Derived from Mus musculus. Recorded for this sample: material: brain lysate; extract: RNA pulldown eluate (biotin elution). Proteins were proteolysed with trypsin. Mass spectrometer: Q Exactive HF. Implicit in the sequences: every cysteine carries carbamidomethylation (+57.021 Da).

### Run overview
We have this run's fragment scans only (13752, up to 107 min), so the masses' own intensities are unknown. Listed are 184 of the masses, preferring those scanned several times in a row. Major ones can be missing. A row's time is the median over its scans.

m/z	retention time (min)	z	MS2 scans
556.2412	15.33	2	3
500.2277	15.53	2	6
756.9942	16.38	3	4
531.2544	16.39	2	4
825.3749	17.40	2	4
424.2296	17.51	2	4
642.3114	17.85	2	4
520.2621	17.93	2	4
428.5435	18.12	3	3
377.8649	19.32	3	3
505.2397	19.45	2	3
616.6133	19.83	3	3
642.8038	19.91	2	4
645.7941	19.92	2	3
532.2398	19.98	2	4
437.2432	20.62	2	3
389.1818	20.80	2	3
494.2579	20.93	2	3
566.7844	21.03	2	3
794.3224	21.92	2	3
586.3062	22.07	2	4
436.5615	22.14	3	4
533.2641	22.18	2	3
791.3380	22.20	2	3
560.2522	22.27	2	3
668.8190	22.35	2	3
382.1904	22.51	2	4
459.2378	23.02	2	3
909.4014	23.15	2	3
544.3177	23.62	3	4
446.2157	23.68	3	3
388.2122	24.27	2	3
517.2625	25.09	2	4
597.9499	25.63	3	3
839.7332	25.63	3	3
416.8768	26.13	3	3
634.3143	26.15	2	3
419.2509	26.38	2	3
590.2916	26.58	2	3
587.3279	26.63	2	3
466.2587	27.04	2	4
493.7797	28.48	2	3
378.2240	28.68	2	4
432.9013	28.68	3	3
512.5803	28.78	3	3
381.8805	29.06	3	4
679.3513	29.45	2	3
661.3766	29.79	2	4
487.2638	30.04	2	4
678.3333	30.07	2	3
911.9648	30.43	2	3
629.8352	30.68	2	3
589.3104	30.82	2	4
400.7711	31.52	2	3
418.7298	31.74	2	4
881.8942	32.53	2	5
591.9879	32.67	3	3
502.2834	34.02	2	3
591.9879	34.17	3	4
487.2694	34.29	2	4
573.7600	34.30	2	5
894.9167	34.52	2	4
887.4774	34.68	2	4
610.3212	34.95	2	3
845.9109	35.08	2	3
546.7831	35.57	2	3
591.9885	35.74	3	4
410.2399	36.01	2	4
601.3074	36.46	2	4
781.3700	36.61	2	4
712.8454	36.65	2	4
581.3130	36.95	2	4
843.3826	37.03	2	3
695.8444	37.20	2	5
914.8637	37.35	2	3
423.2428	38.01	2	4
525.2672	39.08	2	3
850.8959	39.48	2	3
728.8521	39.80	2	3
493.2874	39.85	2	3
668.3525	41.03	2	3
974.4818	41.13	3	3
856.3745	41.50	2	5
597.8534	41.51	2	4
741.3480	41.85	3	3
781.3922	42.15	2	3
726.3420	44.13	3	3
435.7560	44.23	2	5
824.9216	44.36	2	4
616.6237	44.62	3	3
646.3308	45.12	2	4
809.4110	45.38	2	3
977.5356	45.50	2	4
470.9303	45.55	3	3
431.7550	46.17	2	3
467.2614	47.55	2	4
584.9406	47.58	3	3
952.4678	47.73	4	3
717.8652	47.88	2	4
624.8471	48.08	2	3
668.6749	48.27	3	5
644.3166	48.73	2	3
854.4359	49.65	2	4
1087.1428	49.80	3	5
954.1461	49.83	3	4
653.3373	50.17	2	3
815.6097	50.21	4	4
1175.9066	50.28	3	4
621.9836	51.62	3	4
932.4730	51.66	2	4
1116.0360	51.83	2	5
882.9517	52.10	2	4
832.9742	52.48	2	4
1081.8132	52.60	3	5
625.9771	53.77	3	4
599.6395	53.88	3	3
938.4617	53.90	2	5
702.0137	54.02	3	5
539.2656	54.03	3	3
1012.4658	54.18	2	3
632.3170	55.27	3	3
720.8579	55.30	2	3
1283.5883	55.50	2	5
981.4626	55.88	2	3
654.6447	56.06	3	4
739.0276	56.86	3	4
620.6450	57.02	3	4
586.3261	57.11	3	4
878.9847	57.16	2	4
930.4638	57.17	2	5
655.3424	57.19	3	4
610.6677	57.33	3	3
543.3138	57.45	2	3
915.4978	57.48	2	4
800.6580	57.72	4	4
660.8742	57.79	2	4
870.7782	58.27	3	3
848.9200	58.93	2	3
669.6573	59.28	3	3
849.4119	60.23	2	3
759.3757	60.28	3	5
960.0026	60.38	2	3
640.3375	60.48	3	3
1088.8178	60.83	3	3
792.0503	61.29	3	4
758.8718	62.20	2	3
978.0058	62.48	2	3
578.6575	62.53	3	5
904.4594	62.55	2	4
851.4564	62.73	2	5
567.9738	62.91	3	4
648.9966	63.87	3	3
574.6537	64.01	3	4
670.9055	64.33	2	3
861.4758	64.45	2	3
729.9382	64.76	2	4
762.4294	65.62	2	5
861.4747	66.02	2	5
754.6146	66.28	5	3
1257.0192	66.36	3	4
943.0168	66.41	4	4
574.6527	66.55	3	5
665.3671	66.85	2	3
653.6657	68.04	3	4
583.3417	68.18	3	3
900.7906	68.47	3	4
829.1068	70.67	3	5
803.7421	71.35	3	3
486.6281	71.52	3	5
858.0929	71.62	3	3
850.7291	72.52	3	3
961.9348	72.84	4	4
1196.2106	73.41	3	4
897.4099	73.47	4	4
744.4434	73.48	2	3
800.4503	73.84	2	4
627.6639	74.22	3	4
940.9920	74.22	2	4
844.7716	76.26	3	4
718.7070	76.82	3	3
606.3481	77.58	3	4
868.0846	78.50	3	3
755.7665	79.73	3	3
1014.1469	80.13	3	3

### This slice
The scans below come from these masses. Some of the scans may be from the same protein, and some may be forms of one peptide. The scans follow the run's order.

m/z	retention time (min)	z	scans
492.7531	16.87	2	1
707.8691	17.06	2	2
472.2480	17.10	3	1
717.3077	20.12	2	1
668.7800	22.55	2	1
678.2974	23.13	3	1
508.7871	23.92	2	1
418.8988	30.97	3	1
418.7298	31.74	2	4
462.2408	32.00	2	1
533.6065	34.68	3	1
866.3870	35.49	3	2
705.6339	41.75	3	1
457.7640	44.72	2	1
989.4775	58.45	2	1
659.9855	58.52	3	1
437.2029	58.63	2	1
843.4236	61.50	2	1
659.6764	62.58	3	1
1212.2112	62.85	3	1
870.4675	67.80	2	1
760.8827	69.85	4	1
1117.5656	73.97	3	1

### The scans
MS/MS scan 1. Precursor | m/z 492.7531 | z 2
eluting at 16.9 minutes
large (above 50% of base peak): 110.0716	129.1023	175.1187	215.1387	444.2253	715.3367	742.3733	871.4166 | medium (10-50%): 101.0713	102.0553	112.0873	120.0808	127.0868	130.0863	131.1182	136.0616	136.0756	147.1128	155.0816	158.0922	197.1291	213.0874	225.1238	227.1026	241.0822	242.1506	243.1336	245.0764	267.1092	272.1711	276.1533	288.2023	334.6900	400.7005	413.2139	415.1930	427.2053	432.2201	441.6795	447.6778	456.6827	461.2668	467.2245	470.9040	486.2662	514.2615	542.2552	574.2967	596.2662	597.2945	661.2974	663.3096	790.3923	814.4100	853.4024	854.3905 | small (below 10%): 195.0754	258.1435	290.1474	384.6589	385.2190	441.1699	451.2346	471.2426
Putative peptide: IESLEHEK
Reliability: 0.99
Source protein: Protein phosphatase 1 regulatory subunit 12A (Ppp1r12a, Q9DBR7)
Fragment annotation:
147.1128  y1
276.1533  y2
413.2139  y3
542.2552  y4
742.3733  y6
871.4166  y7
243.1336  b2
129.1023  y1-H2O
130.0863  y1-NH3
258.1435  y2-H2O
853.4024  y7-H2O
854.3905  y7-NH3
427.2053  y7-H2O++
225.1238  b2-H2O
215.1387  a2
467.2245  SLEH internal
102.0553  imm. E
110.0716  imm. H

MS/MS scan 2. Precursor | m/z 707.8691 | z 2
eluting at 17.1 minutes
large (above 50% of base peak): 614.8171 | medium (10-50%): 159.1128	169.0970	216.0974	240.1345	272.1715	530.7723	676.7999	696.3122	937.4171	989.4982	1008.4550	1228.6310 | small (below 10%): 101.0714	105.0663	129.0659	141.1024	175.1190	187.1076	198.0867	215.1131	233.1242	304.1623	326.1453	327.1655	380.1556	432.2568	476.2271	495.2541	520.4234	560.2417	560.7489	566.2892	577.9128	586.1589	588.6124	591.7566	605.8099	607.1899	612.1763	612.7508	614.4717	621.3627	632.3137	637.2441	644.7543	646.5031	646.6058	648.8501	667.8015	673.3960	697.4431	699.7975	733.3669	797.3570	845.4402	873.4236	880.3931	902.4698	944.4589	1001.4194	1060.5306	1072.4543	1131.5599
Putative peptide: SVPAASGGDKEAVAR
Reliability: 0.99
Source protein: Neurabin-2 (Ppp1r9b, Q6R891)
Fragment annotation:
175.1190  y1
673.3960  y6
845.4402  y8
902.4698  y9
989.4982  y10
495.2541  y10++
1060.5306  y11
530.7723  y11++
1131.5599  y12
566.2892  y12++
1228.6310  y13
614.8171  y13++
187.1076  b2
605.8099  y13-H2O++
169.0970  b2-H2O
159.1128  a2
198.0867  ASG-H2O internal
216.0974  ASG internal
240.1345  PAA internal
327.1655  PAAS internal

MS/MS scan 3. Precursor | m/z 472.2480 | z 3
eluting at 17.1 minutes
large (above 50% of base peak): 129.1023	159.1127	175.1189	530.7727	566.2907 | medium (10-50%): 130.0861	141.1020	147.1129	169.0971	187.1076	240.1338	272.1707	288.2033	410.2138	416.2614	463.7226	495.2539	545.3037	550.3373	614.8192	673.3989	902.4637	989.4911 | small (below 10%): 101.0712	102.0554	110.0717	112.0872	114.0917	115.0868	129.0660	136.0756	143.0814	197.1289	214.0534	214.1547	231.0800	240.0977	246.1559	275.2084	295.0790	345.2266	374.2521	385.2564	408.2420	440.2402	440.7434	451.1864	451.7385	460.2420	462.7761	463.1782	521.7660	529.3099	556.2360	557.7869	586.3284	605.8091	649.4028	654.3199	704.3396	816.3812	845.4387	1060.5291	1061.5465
Same neutral mass as scan 2, in a different charge state and at about the same time. Shared peaks include that scan's y6, y9, y10, y10++, y11, y11++, y12++ and y13++.
Putative peptide: SVPAASGGDKEAVAR
Reliability: 0.99
Source protein: Neurabin-2 (Ppp1r9b, Q6R891)
Fragment annotation:
175.1189  y1
246.1559  y2
345.2266  y3
416.2614  y4
545.3037  y5
673.3989  y6
902.4637  y9
451.7385  y9++
989.4911  y10
495.2539  y10++
1060.5291  y11
530.7727  y11++
566.2907  y12++
614.8192  y13++
410.2138  y13+++
187.1076  b2
521.7660  y11-H2O++
605.8091  y13-H2O++
169.0971  b2-H2O
159.1127  a2
115.0868  AA-CO internal
143.0814  AA internal
197.1289  VP internal
240.1338  PAA internal
102.0554  imm. E
112.0872  imm. R-NH3
Further peaks fit a co-eluting peptide: QDDGGSPIR [z=2] - y2 288.2033, y3 385.2564, y5 529.3099, y6 586.3284, y8 816.3812

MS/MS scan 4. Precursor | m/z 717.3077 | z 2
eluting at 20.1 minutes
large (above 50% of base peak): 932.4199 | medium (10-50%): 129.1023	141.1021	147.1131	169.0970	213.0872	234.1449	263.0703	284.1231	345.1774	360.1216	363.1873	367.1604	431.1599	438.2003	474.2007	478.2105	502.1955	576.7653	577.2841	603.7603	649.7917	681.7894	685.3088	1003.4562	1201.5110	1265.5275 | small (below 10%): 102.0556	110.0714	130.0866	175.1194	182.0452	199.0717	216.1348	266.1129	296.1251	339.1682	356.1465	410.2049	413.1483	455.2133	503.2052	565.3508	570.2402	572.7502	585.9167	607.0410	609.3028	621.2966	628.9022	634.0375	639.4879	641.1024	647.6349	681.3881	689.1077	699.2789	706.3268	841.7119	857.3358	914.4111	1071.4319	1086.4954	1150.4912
Putative peptide: APDM[Oxidation]APEEVDESK
Reliability: 0.99
Source protein: Neurabin-2 (Ppp1r9b, Q6R891)
Fragment annotation:
147.1131  y1
234.1449  y2
363.1873  y3
478.2105  y4
577.2841  y5
706.3268  y6
932.4199  y8
1003.4562  y9
1150.4912  y10
1265.5275  y11
681.7894  y12++
169.0970  b2
284.1231  b3
431.1599  b4
502.1955  b5
857.3358  b8
1071.4319  b10
129.1023  y1-H2O
130.0866  y1-NH3
216.1348  y2-H2O
345.1774  y3-H2O
914.4111  y8-H2O
1086.4954  y10-CH4SO
649.7917  y12-CH4SO++
266.1129  b3-H2O
367.1604  b4-CH4SO
413.1483  b4-H2O
438.2003  b5-CH4SO
141.1021  a2
474.2007  a5
685.3088  parent-CH4SO++
213.0872  PD internal
263.0703  DM[Oxidation] internal
356.1465  PEE internal
360.1216  PDM[Oxidation] internal
455.2133  PEEV internal
570.2402  PEEVD internal
699.2789  PEEVDE internal
102.0556  imm. E

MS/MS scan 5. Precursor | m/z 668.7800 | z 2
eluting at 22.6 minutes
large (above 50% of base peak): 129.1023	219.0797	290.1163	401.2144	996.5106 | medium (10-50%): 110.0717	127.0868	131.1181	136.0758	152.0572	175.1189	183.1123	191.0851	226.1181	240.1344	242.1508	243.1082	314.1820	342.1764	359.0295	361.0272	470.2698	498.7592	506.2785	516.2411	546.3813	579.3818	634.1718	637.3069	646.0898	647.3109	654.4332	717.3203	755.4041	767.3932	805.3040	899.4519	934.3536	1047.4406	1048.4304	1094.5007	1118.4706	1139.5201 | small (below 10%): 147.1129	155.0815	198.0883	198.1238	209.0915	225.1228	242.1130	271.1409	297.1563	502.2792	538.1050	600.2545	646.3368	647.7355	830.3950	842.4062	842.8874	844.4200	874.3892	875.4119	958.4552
Putative peptide: M[Oxidation]AALECEDPER
Reliability: 0.99
Source protein: Leukocyte receptor cluster member 8 homolog (Leng8, Q8CBY3)
Fragment annotation:
175.1189  y1
401.2144  y3
516.2411  y4
934.3536  y7
1047.4406  y8
1118.4706  y9
219.0797  b2
290.1163  b3
155.0815  b2-CH4SO
226.1181  b3-CH4SO
191.0851  a2

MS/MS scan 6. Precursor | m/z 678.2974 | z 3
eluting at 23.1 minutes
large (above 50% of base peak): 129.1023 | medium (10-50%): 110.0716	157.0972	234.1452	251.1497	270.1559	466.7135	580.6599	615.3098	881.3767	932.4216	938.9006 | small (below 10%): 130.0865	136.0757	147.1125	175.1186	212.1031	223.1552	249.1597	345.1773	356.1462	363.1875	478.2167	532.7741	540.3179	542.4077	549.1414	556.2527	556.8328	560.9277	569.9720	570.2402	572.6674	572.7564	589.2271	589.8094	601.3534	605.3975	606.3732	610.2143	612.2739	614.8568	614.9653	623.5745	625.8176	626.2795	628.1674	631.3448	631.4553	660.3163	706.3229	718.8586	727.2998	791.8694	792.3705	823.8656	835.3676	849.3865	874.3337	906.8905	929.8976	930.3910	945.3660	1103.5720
Relative to scan 4, the neutral mass is about 599.27 Da heavier. Recurring here: scan 4's y1, y2, y3, y4, y6 and y8.
Putative peptide: GVDN[Deamidated]GRAPDM[Oxidation]APEEVDESK
Reliability: 0.98
Source protein: Neurabin-2 (Ppp1r9b, Q6R891)
Fragment annotation:
147.1125  y1
234.1452  y2
363.1875  y3
478.2167  y4
706.3229  y6
835.3676  y7
932.4216  y8
466.7135  y8++
823.8656  y15++
881.3767  y16++
938.9006  y17++
157.0972  b2
130.0865  y1-NH3
345.1773  y3-H2O
791.8694  y15-CH4SO++
849.3865  y16-CH4SO++
929.8976  y17-H2O++
930.3910  y17-NH3++
129.1023  a2
356.1462  PEE internal
570.2402  PEEVD internal
792.3705  y15-CH4SO++ M+1

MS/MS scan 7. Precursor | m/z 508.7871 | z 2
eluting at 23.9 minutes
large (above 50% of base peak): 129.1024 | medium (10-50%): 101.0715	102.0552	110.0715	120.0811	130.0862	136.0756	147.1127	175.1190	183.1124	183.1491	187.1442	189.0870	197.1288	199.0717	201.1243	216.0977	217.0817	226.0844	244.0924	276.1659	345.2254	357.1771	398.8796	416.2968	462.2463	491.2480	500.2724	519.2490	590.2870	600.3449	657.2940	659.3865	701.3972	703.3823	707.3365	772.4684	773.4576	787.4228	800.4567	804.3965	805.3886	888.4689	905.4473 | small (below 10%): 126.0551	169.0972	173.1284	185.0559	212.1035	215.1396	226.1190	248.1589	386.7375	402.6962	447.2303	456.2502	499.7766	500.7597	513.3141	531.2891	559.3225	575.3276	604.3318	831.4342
Putative peptide: KGQQLWTR
Reliability: 0.99
Source protein: Leukocyte receptor cluster member 8 homolog (Leng8, Q8CBY3)
Fragment annotation:
175.1190  y1
276.1659  y2
462.2463  y3
575.3276  y4
703.3823  y5
831.4342  y6
888.4689  y7
169.0972  b2-NH3
499.7766  parent-H2O++
500.2724  parent-NH3++
101.0715  imm. Q

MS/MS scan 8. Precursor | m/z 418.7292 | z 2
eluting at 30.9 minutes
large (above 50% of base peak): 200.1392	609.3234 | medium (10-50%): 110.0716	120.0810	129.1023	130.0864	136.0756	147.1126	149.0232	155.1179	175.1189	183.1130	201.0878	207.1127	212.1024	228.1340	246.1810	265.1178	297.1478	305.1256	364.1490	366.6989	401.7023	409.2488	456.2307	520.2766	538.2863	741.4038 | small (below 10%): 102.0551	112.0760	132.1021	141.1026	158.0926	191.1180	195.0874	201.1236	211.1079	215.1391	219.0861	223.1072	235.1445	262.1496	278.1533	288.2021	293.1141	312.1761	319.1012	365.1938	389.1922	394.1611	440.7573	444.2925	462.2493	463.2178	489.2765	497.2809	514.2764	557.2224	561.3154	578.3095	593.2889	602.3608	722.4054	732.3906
Putative peptide: NLAEYVK
Reliability: 0.99
Source protein: Nuclear RNA export factor 1 (Nxf1, Q99JX7)
Fragment annotation:
147.1126  y1
246.1810  y2
409.2488  y3
538.2863  y4
609.3234  y5
722.4054  y6
228.1340  b2
129.1023  y1-H2O
130.0864  y1-NH3
520.2766  y4-H2O
211.1079  b2-NH3
200.1392  a2
364.1490  AEY internal
463.2178  AEYV internal
102.0551  imm. E
136.0756  imm. Y

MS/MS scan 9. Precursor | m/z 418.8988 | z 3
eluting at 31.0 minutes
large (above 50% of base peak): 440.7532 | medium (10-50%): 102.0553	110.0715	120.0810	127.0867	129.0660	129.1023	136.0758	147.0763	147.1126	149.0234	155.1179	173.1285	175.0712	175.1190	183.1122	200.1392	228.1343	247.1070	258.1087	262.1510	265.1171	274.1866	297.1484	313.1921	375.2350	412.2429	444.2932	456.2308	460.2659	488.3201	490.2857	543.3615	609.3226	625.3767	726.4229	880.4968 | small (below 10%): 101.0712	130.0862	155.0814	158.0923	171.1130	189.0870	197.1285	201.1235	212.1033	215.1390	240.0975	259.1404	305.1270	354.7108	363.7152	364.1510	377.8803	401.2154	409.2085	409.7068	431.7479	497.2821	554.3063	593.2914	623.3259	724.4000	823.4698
Putative peptide: SSTVGPTHLLSR
Reliability: 0.99
Source protein: Rab11 family-interacting protein 2 (Rab11fip2, G3XA57)
Fragment annotation:
175.1190  y1
262.1510  y2
375.2350  y3
488.3201  y4
625.3767  y5
313.1921  y5++
726.4229  y6
363.7152  y6++
823.4698  y7
412.2429  y7++
880.4968  y8
440.7532  y8++
490.2857  y9++
175.0712  b2
158.0923  y1-NH3
354.7108  y6-H2O++
431.7479  y8-H2O++
258.1087  b3-H2O
147.0763  a2
127.0867  GP-CO internal
155.0814  GP internal
173.1285  TV-CO internal
183.1122  TV-H2O internal
189.0870  ST internal
201.1235  TV internal
110.0715  imm. H

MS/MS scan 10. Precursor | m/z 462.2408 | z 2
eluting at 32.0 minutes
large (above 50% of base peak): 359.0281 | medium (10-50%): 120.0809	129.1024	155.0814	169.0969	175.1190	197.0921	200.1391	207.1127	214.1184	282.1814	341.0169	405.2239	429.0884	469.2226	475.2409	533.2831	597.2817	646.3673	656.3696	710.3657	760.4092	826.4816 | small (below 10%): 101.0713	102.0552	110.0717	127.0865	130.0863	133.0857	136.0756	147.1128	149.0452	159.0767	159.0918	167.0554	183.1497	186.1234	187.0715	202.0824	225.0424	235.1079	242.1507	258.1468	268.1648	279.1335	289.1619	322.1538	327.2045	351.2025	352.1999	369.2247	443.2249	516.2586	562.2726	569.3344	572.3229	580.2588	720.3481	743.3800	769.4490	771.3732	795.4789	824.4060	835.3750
Putative peptide: VNIQFM[Oxidation]R
Reliability: 0.99
Source protein: Rab11 family-interacting protein 2 (Rab11fip2, G3XA57)
Fragment annotation:
175.1190  y1
322.1538  y2
469.2226  y3
597.2817  y4
710.3657  y5
824.4060  y6
214.1184  b2
327.2045  b3
405.2239  y3-CH4SO
533.2831  y4-CH4SO
580.2588  y4-NH3
646.3673  y5-CH4SO
760.4092  y6-CH4SO
197.0921  b2-NH3
186.1234  a2
101.0713  imm. Q
120.0809  imm. F

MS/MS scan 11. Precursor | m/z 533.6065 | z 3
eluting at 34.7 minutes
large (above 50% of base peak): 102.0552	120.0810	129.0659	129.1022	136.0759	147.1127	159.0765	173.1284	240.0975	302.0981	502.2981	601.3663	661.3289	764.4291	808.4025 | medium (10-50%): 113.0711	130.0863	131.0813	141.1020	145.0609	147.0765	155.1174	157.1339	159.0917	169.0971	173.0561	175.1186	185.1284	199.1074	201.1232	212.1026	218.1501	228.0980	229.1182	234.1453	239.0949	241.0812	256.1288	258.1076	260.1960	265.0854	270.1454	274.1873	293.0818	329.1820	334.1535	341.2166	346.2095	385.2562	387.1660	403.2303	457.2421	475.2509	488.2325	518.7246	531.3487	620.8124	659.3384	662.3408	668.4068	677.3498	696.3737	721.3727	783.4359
Putative peptide: ASSLN[Deamidated]ENVDHSALLK
Reliability: 0.60
Not ruled out: ASSLNEN[Deamidated]VDHSALLK 0.40
Source protein: Neurabin-2 (Ppp1r9b, Q6R891)
Fragment annotation (best match):
147.1127  y1
260.1960  y2
531.3487  y5
668.4068  y6
783.4359  y7
620.8124  y11++
677.3498  y12++
159.0765  b2
129.1022  y1-H2O
130.0863  y1-NH3
228.0980  b3-H2O
131.0813  a2
102.0552  imm. E

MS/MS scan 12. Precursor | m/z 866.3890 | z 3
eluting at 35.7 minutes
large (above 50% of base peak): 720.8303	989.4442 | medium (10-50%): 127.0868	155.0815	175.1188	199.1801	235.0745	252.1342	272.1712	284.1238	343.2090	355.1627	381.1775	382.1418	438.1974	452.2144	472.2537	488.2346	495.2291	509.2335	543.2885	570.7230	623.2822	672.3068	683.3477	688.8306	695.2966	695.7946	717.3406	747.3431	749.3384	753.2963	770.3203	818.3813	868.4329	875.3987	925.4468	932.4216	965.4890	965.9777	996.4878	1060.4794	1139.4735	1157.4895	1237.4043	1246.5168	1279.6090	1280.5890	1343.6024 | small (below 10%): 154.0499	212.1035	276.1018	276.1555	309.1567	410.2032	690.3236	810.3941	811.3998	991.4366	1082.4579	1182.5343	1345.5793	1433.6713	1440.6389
Putative peptide: SMFLQM[Dioxidation]GTTAGPPGEAGGGAGM[Oxidation]AEAPR
Reliability: 0.55
Not ruled out: SM[Dioxidation]FLQMGTTAGPPGEAGGGAGM[Oxidation]AEAPR 0.30; anything else 0.15
Source protein: Neurabin-2 (Ppp1r9b, Q6R891)
Fragment annotation (best match):
175.1188  y1
272.1712  y2
343.2090  y3
472.2537  y4
543.2885  y5
690.3236  y6
747.3431  y7
818.3813  y8
875.3987  y9
932.4216  y10
989.4442  y11
495.2291  y11++
1060.4794  y12
1343.6024  y15
672.3068  y15++
1440.6389  y16
720.8303  y16++
749.3384  y17++
770.3203  b6
1157.4895  b11
683.3477  y7-CH4SO
811.3998  y9-CH4SO
925.4468  y11-CH4SO
996.4878  y12-CH4SO
1279.6090  y15-CH4SO
688.8306  y16-CH4SO++
1433.6713  y17-CH4SO
717.3406  y17-CH4SO++
753.2963  b6-NH3
1082.4579  b10-H2O
1139.4735  b11-H2O
127.0868  GP-CO internal
155.0815  GP internal
252.1342  GPP internal
276.1018  AGM[Oxidation] internal
284.1238  PGE internal
309.1567  GPPG internal
355.1627  PGEA internal
381.1775  PPGE internal
452.2144  PPGEA internal
509.2335  PPGEAG internal

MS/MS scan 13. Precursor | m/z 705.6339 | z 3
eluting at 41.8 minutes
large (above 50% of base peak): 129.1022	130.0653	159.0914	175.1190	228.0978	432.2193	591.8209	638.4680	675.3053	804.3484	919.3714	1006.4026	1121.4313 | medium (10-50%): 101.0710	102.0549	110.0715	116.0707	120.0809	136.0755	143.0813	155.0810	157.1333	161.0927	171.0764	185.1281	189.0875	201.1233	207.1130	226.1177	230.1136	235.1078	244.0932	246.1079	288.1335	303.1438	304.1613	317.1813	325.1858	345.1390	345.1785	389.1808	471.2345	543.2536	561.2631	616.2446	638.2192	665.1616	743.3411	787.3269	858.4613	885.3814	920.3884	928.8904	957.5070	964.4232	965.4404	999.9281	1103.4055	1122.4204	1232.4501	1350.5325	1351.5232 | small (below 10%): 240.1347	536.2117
Putative peptide: STGVSFWTQDSDENEQER
Reliability: 0.99
Source protein: Protein phosphatase 1 regulatory subunit 12A (Ppp1r12a, Q9DBR7)
Fragment annotation:
175.1190  y1
304.1613  y2
432.2193  y3
561.2631  y4
675.3053  y5
804.3484  y6
919.3714  y7
1006.4026  y8
1121.4313  y9
1350.5325  y11
189.0875  b2
246.1079  b3
345.1785  b4
543.2536  y4-H2O
787.3269  y6-NH3
616.2446  y10-H2O++
171.0764  b2-H2O
228.0978  b3-H2O
161.0927  a2
317.1813  a4
207.1130  SF-CO internal
230.1136  TQ internal
235.1078  SF internal
244.0932  QD internal
288.1335  WT internal
345.1390  TQD internal
101.0710  imm. Q
102.0549  imm. E
120.0809  imm. F
159.0914  imm. W

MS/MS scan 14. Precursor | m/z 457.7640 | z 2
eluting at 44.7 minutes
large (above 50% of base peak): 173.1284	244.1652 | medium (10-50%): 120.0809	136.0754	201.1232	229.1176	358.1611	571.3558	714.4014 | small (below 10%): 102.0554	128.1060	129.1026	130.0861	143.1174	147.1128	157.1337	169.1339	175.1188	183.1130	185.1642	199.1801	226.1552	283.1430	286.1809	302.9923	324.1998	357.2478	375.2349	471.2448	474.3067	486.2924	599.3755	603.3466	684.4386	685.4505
Putative peptide: SLDIEIPK
Reliability: 0.99
Source protein: Protein arginine N-methyltransferase 9 (Prmt9, Q3U3W5)
Fragment annotation:
147.1128  y1
244.1652  y2
357.2478  y3
486.2924  y4
599.3755  y5
714.4014  y6
201.1232  b2
129.1026  y1-H2O
130.0861  y1-NH3
226.1552  y2-H2O
183.1130  b2-H2O
173.1284  a2
229.1176  LD internal
358.1611  DIE internal
471.2448  LDIE internal
102.0554  imm. E

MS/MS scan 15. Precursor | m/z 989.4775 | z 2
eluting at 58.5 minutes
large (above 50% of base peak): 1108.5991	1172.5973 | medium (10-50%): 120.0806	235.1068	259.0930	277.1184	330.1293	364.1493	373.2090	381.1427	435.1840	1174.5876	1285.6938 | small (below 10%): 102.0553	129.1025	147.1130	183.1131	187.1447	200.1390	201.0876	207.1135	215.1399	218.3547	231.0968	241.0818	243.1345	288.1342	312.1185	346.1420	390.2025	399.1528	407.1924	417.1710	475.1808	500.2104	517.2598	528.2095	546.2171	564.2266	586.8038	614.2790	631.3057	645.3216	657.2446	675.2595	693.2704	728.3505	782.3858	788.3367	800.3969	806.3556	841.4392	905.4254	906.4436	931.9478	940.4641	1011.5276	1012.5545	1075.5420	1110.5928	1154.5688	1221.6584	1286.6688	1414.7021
Putative peptide: EEASFELPGLLM[Oxidation]QGSPEK
Reliability: 0.99
Source protein: Rab11 family-interacting protein 2 (Rab11fip2, G3XA57)
Fragment annotation:
147.1130  y1
373.2090  y3
517.2598  y5
645.3216  y6
905.4254  y8
1075.5420  y10
1172.5973  y11
586.8038  y11++
1285.6938  y12
1414.7021  y13
259.0930  b2
330.1293  b3
564.2266  b5
693.2704  b6
806.3556  b7
129.1025  y1-H2O
841.4392  y8-CH4SO
1108.5991  y11-CH4SO
1154.5688  y11-H2O
241.0818  b2-H2O
312.1185  b3-H2O
399.1528  b4-H2O
546.2171  b5-H2O
675.2595  b6-H2O
788.3367  b7-H2O
102.0553  a1
231.0968  a2
201.0876  EA internal
207.1135  SF-CO internal
215.1399  EL-CO internal
235.1068  SF internal
243.1345  EL internal
277.1184  FE internal
346.1420  SFE-H2O internal
364.1493  SFE internal
390.2025  FEL internal
435.1840  EASF internal
120.0806  imm. F

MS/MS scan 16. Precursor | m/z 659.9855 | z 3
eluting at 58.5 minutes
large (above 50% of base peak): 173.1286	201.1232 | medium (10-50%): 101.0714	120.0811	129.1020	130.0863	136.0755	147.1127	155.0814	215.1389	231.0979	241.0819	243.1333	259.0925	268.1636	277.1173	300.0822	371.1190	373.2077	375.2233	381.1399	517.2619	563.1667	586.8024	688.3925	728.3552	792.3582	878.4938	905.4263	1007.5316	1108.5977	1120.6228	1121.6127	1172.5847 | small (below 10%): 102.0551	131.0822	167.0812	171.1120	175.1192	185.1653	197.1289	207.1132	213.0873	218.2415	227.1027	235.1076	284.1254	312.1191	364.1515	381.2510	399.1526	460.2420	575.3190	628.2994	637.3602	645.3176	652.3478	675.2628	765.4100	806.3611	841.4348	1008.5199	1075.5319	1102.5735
Same neutral mass as scan 15, in a different charge state and at about the same time. Recurring here: scan 15's y1, y3, y5, y6, y8, y10, y11 and y11++.
Putative peptide: EEASFELPGLLM[Oxidation]QGSPEK
Reliability: 0.99
Source protein: Rab11 family-interacting protein 2 (Rab11fip2, G3XA57)
Fragment annotation:
147.1127  y1
373.2077  y3
460.2420  y4
517.2619  y5
645.3176  y6
792.3582  y7
905.4263  y8
1075.5319  y10
1172.5847  y11
586.8024  y11++
259.0925  b2
806.3611  b7
129.1020  y1-H2O
130.0863  y1-NH3
628.2994  y6-NH3
728.3552  y7-CH4SO
1108.5977  y11-CH4SO
241.0819  b2-H2O
312.1191  b3-H2O
399.1526  b4-H2O
675.2628  b6-H2O
102.0551  a1
231.0979  a2
268.1636  LPG internal
364.1515  SFE internal
381.2510  LPGL internal
101.0714  imm. Q
120.0811  imm. F
Further peaks fit a co-eluting peptide: TVLELQYVLDK [z=2] - b2 201.1232, y3 375.2233, y6 765.4100, y7 878.4938, y9 1120.6228

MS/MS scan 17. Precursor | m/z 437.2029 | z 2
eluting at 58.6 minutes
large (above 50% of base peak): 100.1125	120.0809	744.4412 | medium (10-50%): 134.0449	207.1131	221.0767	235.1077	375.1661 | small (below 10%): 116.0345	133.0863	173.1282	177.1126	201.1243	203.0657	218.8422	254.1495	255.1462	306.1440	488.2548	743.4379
Putative peptide: SFASLFSD
Reliability: 0.95
Source protein: Synapsin-1 (Syn1, O88935) (or a close relative)
Fragment annotation:
134.0449  y1
221.0767  y2
235.1077  b2
306.1440  b3
116.0345  y1-H2O
203.0657  y2-H2O
375.1661  b4-H2O
488.2548  b5-H2O
207.1131  a2
173.1282  SL-CO internal
201.1243  SL internal
120.0809  imm. F

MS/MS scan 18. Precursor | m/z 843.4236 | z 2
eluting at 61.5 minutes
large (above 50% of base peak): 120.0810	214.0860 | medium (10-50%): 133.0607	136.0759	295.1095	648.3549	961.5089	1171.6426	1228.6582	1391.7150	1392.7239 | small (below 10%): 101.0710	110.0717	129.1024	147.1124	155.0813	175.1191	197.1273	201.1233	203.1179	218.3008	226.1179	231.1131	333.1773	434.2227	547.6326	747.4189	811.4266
Putative peptide: FM[Oxidation]YGPLDVVTLTGEK
Reliability: 0.99
Source protein: Membrane-associated phosphatidylinositol transfer protein 1 (Pitpnm1, O35954)
Fragment annotation:
147.1124  y1
333.1773  y3
434.2227  y4
648.3549  y6
747.4189  y7
961.5089  y9
1171.6426  y11
1228.6582  y12
1391.7150  y13
295.1095  b2
129.1024  y1-H2O
231.1131  b2-CH4SO
811.4266  parent-CH4SO++
155.0813  GP internal
201.1233  VT internal
120.0810  imm. F
136.0759  imm. Y
1392.7239  y13 M+1

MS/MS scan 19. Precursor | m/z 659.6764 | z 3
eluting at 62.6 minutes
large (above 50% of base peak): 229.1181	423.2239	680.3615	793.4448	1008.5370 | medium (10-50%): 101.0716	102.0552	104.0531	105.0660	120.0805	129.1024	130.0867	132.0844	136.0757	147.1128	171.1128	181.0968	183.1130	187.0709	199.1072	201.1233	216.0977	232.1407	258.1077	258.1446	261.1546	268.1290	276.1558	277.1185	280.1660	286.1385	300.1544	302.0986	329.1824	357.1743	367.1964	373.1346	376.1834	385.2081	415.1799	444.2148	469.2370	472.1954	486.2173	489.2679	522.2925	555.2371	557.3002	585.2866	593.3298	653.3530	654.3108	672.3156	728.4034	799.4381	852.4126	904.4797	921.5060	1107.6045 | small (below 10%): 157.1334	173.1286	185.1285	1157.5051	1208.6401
Putative peptide: LDADAVSPTVSQLSAVFEK
Reliability: 0.99
Source protein: Neurabin-2 (Ppp1r9b, Q6R891)
Fragment annotation:
147.1128  y1
276.1558  y2
423.2239  y3
522.2925  y4
593.3298  y5
680.3615  y6
793.4448  y7
921.5060  y8
1008.5370  y9
1107.6045  y10
1208.6401  y11
653.3530  y12++
229.1181  b2
300.1544  b3
415.1799  b4
486.2173  b5
585.2866  b6
672.3156  b7
129.1024  y1-H2O
130.0867  y1-NH3
258.1446  y2-H2O
904.4797  y8-NH3
654.3108  b7-H2O
852.4126  b9-H2O
201.1233  a2
171.1128  AV internal
181.0968  PT-H2O internal
187.0709  DA internal
199.1072  PT internal
216.0977  SQ internal
258.1077  ADA internal
277.1185  FE internal
286.1385  DAV internal
302.0986  DAD internal
329.1824  SQL internal
357.1743  ADAV internal
373.1346  DADA internal
376.1834  VFE internal
385.2081  VSPT internal
101.0716  imm. Q
102.0552  imm. E
120.0805  imm. F

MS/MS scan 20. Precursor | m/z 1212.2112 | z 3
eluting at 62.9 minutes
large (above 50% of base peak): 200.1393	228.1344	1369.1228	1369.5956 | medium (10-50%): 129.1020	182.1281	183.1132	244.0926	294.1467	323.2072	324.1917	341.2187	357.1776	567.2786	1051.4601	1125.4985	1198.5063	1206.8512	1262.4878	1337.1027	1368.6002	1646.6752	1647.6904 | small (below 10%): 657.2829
Putative peptide: QVINEGEEPENFFWVGIGAQKPYDDDAEYM[Oxidation]K
Reliability: 0.90
Source protein: Protein flightless-1 homolog (Flii, Q9JJ28)
Fragment annotation:
294.1467  y2
657.2829  y5
1262.4878  y10
1646.6752  y14
1051.4601  y18++
1368.6002  y23++
1647.6904  y28++
228.1344  b2
341.2187  b3
1125.4985  b10
129.1020  y1-H2O
323.2072  b3-H2O
324.1917  b3-NH3
567.2786  b5-NH3
1369.5956  b12-NH3
200.1393  a2
244.0926  NE internal

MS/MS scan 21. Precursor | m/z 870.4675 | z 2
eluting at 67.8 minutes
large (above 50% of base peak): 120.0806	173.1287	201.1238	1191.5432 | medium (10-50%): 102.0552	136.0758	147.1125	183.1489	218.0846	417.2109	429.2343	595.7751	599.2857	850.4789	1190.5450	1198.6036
Putative peptide: TVLDIGTGTGILSM[Oxidation]FAK
Reliability: 0.90
Source protein: Protein arginine N-methyltransferase 9 (Prmt9, Q3U3W5)
Fragment annotation:
147.1125  y1
599.2857  y5
1198.6036  y12
201.1238  b2
429.2343  b4
173.1287  a2
120.0806  imm. F

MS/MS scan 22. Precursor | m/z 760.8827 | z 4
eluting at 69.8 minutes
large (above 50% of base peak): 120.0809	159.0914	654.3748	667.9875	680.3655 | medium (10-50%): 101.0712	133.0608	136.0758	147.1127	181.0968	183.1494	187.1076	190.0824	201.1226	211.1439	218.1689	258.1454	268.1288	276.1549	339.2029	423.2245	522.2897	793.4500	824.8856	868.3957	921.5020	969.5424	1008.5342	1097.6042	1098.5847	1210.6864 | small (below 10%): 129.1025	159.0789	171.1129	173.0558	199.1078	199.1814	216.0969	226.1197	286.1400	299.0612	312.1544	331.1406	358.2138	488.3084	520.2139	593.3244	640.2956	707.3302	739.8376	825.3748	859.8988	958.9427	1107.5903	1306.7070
Against scan 19, this peptide measures about 1063.49 Da heavier. The peaks in common include scan 19's y3, y4, y5, y6, y7, y8, y9 and y10.
Putative peptide: FN[Deamidated]GSTEALDKLDADAVSPTVSQLSAVFEK
Reliability: 0.75
Not ruled out: anything else 0.25
Source protein: Neurabin-2 (Ppp1r9b, Q6R891), if the peptide is right
Fragment annotation:
147.1127  y1
276.1549  y2
423.2245  y3
522.2897  y4
593.3244  y5
680.3655  y6
793.4500  y7
921.5020  y8
1008.5342  y9
1107.5903  y10
739.8376  b14++
824.8856  b16++
868.3957  b17++
129.1025  y1-H2O
258.1454  y2-H2O
859.8988  b17-NH3++
958.9427  b19-NH3++
286.1400  DAV internal
101.0712  imm. Q
120.0809  imm. F

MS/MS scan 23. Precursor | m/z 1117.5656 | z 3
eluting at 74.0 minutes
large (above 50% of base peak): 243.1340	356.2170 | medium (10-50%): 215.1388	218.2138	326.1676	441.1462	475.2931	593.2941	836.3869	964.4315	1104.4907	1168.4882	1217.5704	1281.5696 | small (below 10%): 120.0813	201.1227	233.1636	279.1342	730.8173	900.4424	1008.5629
Putative peptide: LELFPVELEKDSEGLGISIIGM[Oxidation]GAGADM[Oxidation]GLEK
Reliability: 0.60
Not ruled out: anything else 0.40
Source protein: Neurabin-2 (Ppp1r9b, Q6R891), if the peptide is right
Fragment annotation:
593.2941  y5
836.3869  y8
964.4315  y10
1168.4882  y12
1281.5696  y13
243.1340  b2
356.2170  b3
900.4424  y10-CH4SO
1104.4907  y12-CH4SO
1217.5704  y13-CH4SO
215.1388  a2
201.1227  IS internal
326.1676  PVE internal
120.0813  imm. F

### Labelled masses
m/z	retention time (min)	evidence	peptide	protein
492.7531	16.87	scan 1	IESLEHEK	Ppp1r12a
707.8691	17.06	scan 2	SVPAASGGDKEAVAR	Ppp1r9b
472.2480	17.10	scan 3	SVPAASGGDKEAVAR	Ppp1r9b
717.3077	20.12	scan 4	APDM[Oxidation]APEEVDESK	Ppp1r9b
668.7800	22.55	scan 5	M[Oxidation]AALECEDPER	Leng8
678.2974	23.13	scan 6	GVDN[Deamidated]GRAPDM[Oxidation]APEEVDESK	Ppp1r9b
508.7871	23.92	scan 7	KGQQLWTR	Leng8
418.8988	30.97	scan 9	SSTVGPTHLLSR	Rab11fip2
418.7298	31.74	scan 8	NLAEYVK	Nxf1
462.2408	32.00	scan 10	VNIQFM[Oxidation]R	Rab11fip2
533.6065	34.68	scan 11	ASSLN[Deamidated]ENVDHSALLK (site uncertain)	Ppp1r9b
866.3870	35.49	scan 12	SMFLQM[Dioxidation]GTTAGPPGEAGGGAGM[Oxidation]AEAPR (site uncertain)	Ppp1r9b
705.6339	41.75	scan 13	STGVSFWTQDSDENEQER	Ppp1r12a
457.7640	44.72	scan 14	SLDIEIPK	Prmt9
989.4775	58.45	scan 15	EEASFELPGLLM[Oxidation]QGSPEK	Rab11fip2
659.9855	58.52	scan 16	EEASFELPGLLM[Oxidation]QGSPEK	Rab11fip2
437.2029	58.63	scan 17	SFASLFSD	Syn1 (or a close relative)
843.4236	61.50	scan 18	FM[Oxidation]YGPLDVVTLTGEK	Pitpnm1
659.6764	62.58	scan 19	LDADAVSPTVSQLSAVFEK	Ppp1r9b
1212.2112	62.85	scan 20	QVINEGEEPENFFWVGIGAQKPYDDDAEYM[Oxidation]K	Flii
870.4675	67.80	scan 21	TVLDIGTGTGILSM[Oxidation]FAK	Prmt9
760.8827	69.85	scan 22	FN[Deamidated]GSTEALDKLDADAVSPTVSQLSAVFEK (uncertain)	Ppp1r9b, if the peptide is right
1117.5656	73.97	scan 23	LELFPVELEKDSEGLGISIIGM[Oxidation]GAGADM[Oxidation]GLEK (uncertain)	Ppp1r9b, if the peptide is right

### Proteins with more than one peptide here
- Scans 1 and 13: 2 peptides of Protein phosphatase 1 regulatory subunit 12A (Ppp1r12a, Q9DBR7). These scans cover residues 334-341 and 851-868 of its 1029 residues.
- Scans 2, 3, 4, 6, 11, 12 and 19: 6 peptides of Neurabin-2 (Ppp1r9b, Q6R891). These scans cover residues 59-85, 98-112, 154-168, 199-217 and 365-383 of its 817 residues. Scans 22 and 23 may belong here too.
- Scans 5 and 7: 2 peptides of Leukocyte receptor cluster member 8 homolog (Leng8, Q8CBY3). These scans cover residues 218-225 and 496-506 of its 785 residues.
- Scans 9, 10, 15 and 16: 3 peptides of Rab11 family-interacting protein 2 (Rab11fip2, G3XA57). These scans cover residues 62-79, 138-144 and 243-254 of its 512 residues.
- Scans 14 and 21: 2 peptides of Protein arginine N-methyltransferase 9 (Prmt9, Q3U3W5). These scans cover residues 180-196 and 236-243 of its 846 residues.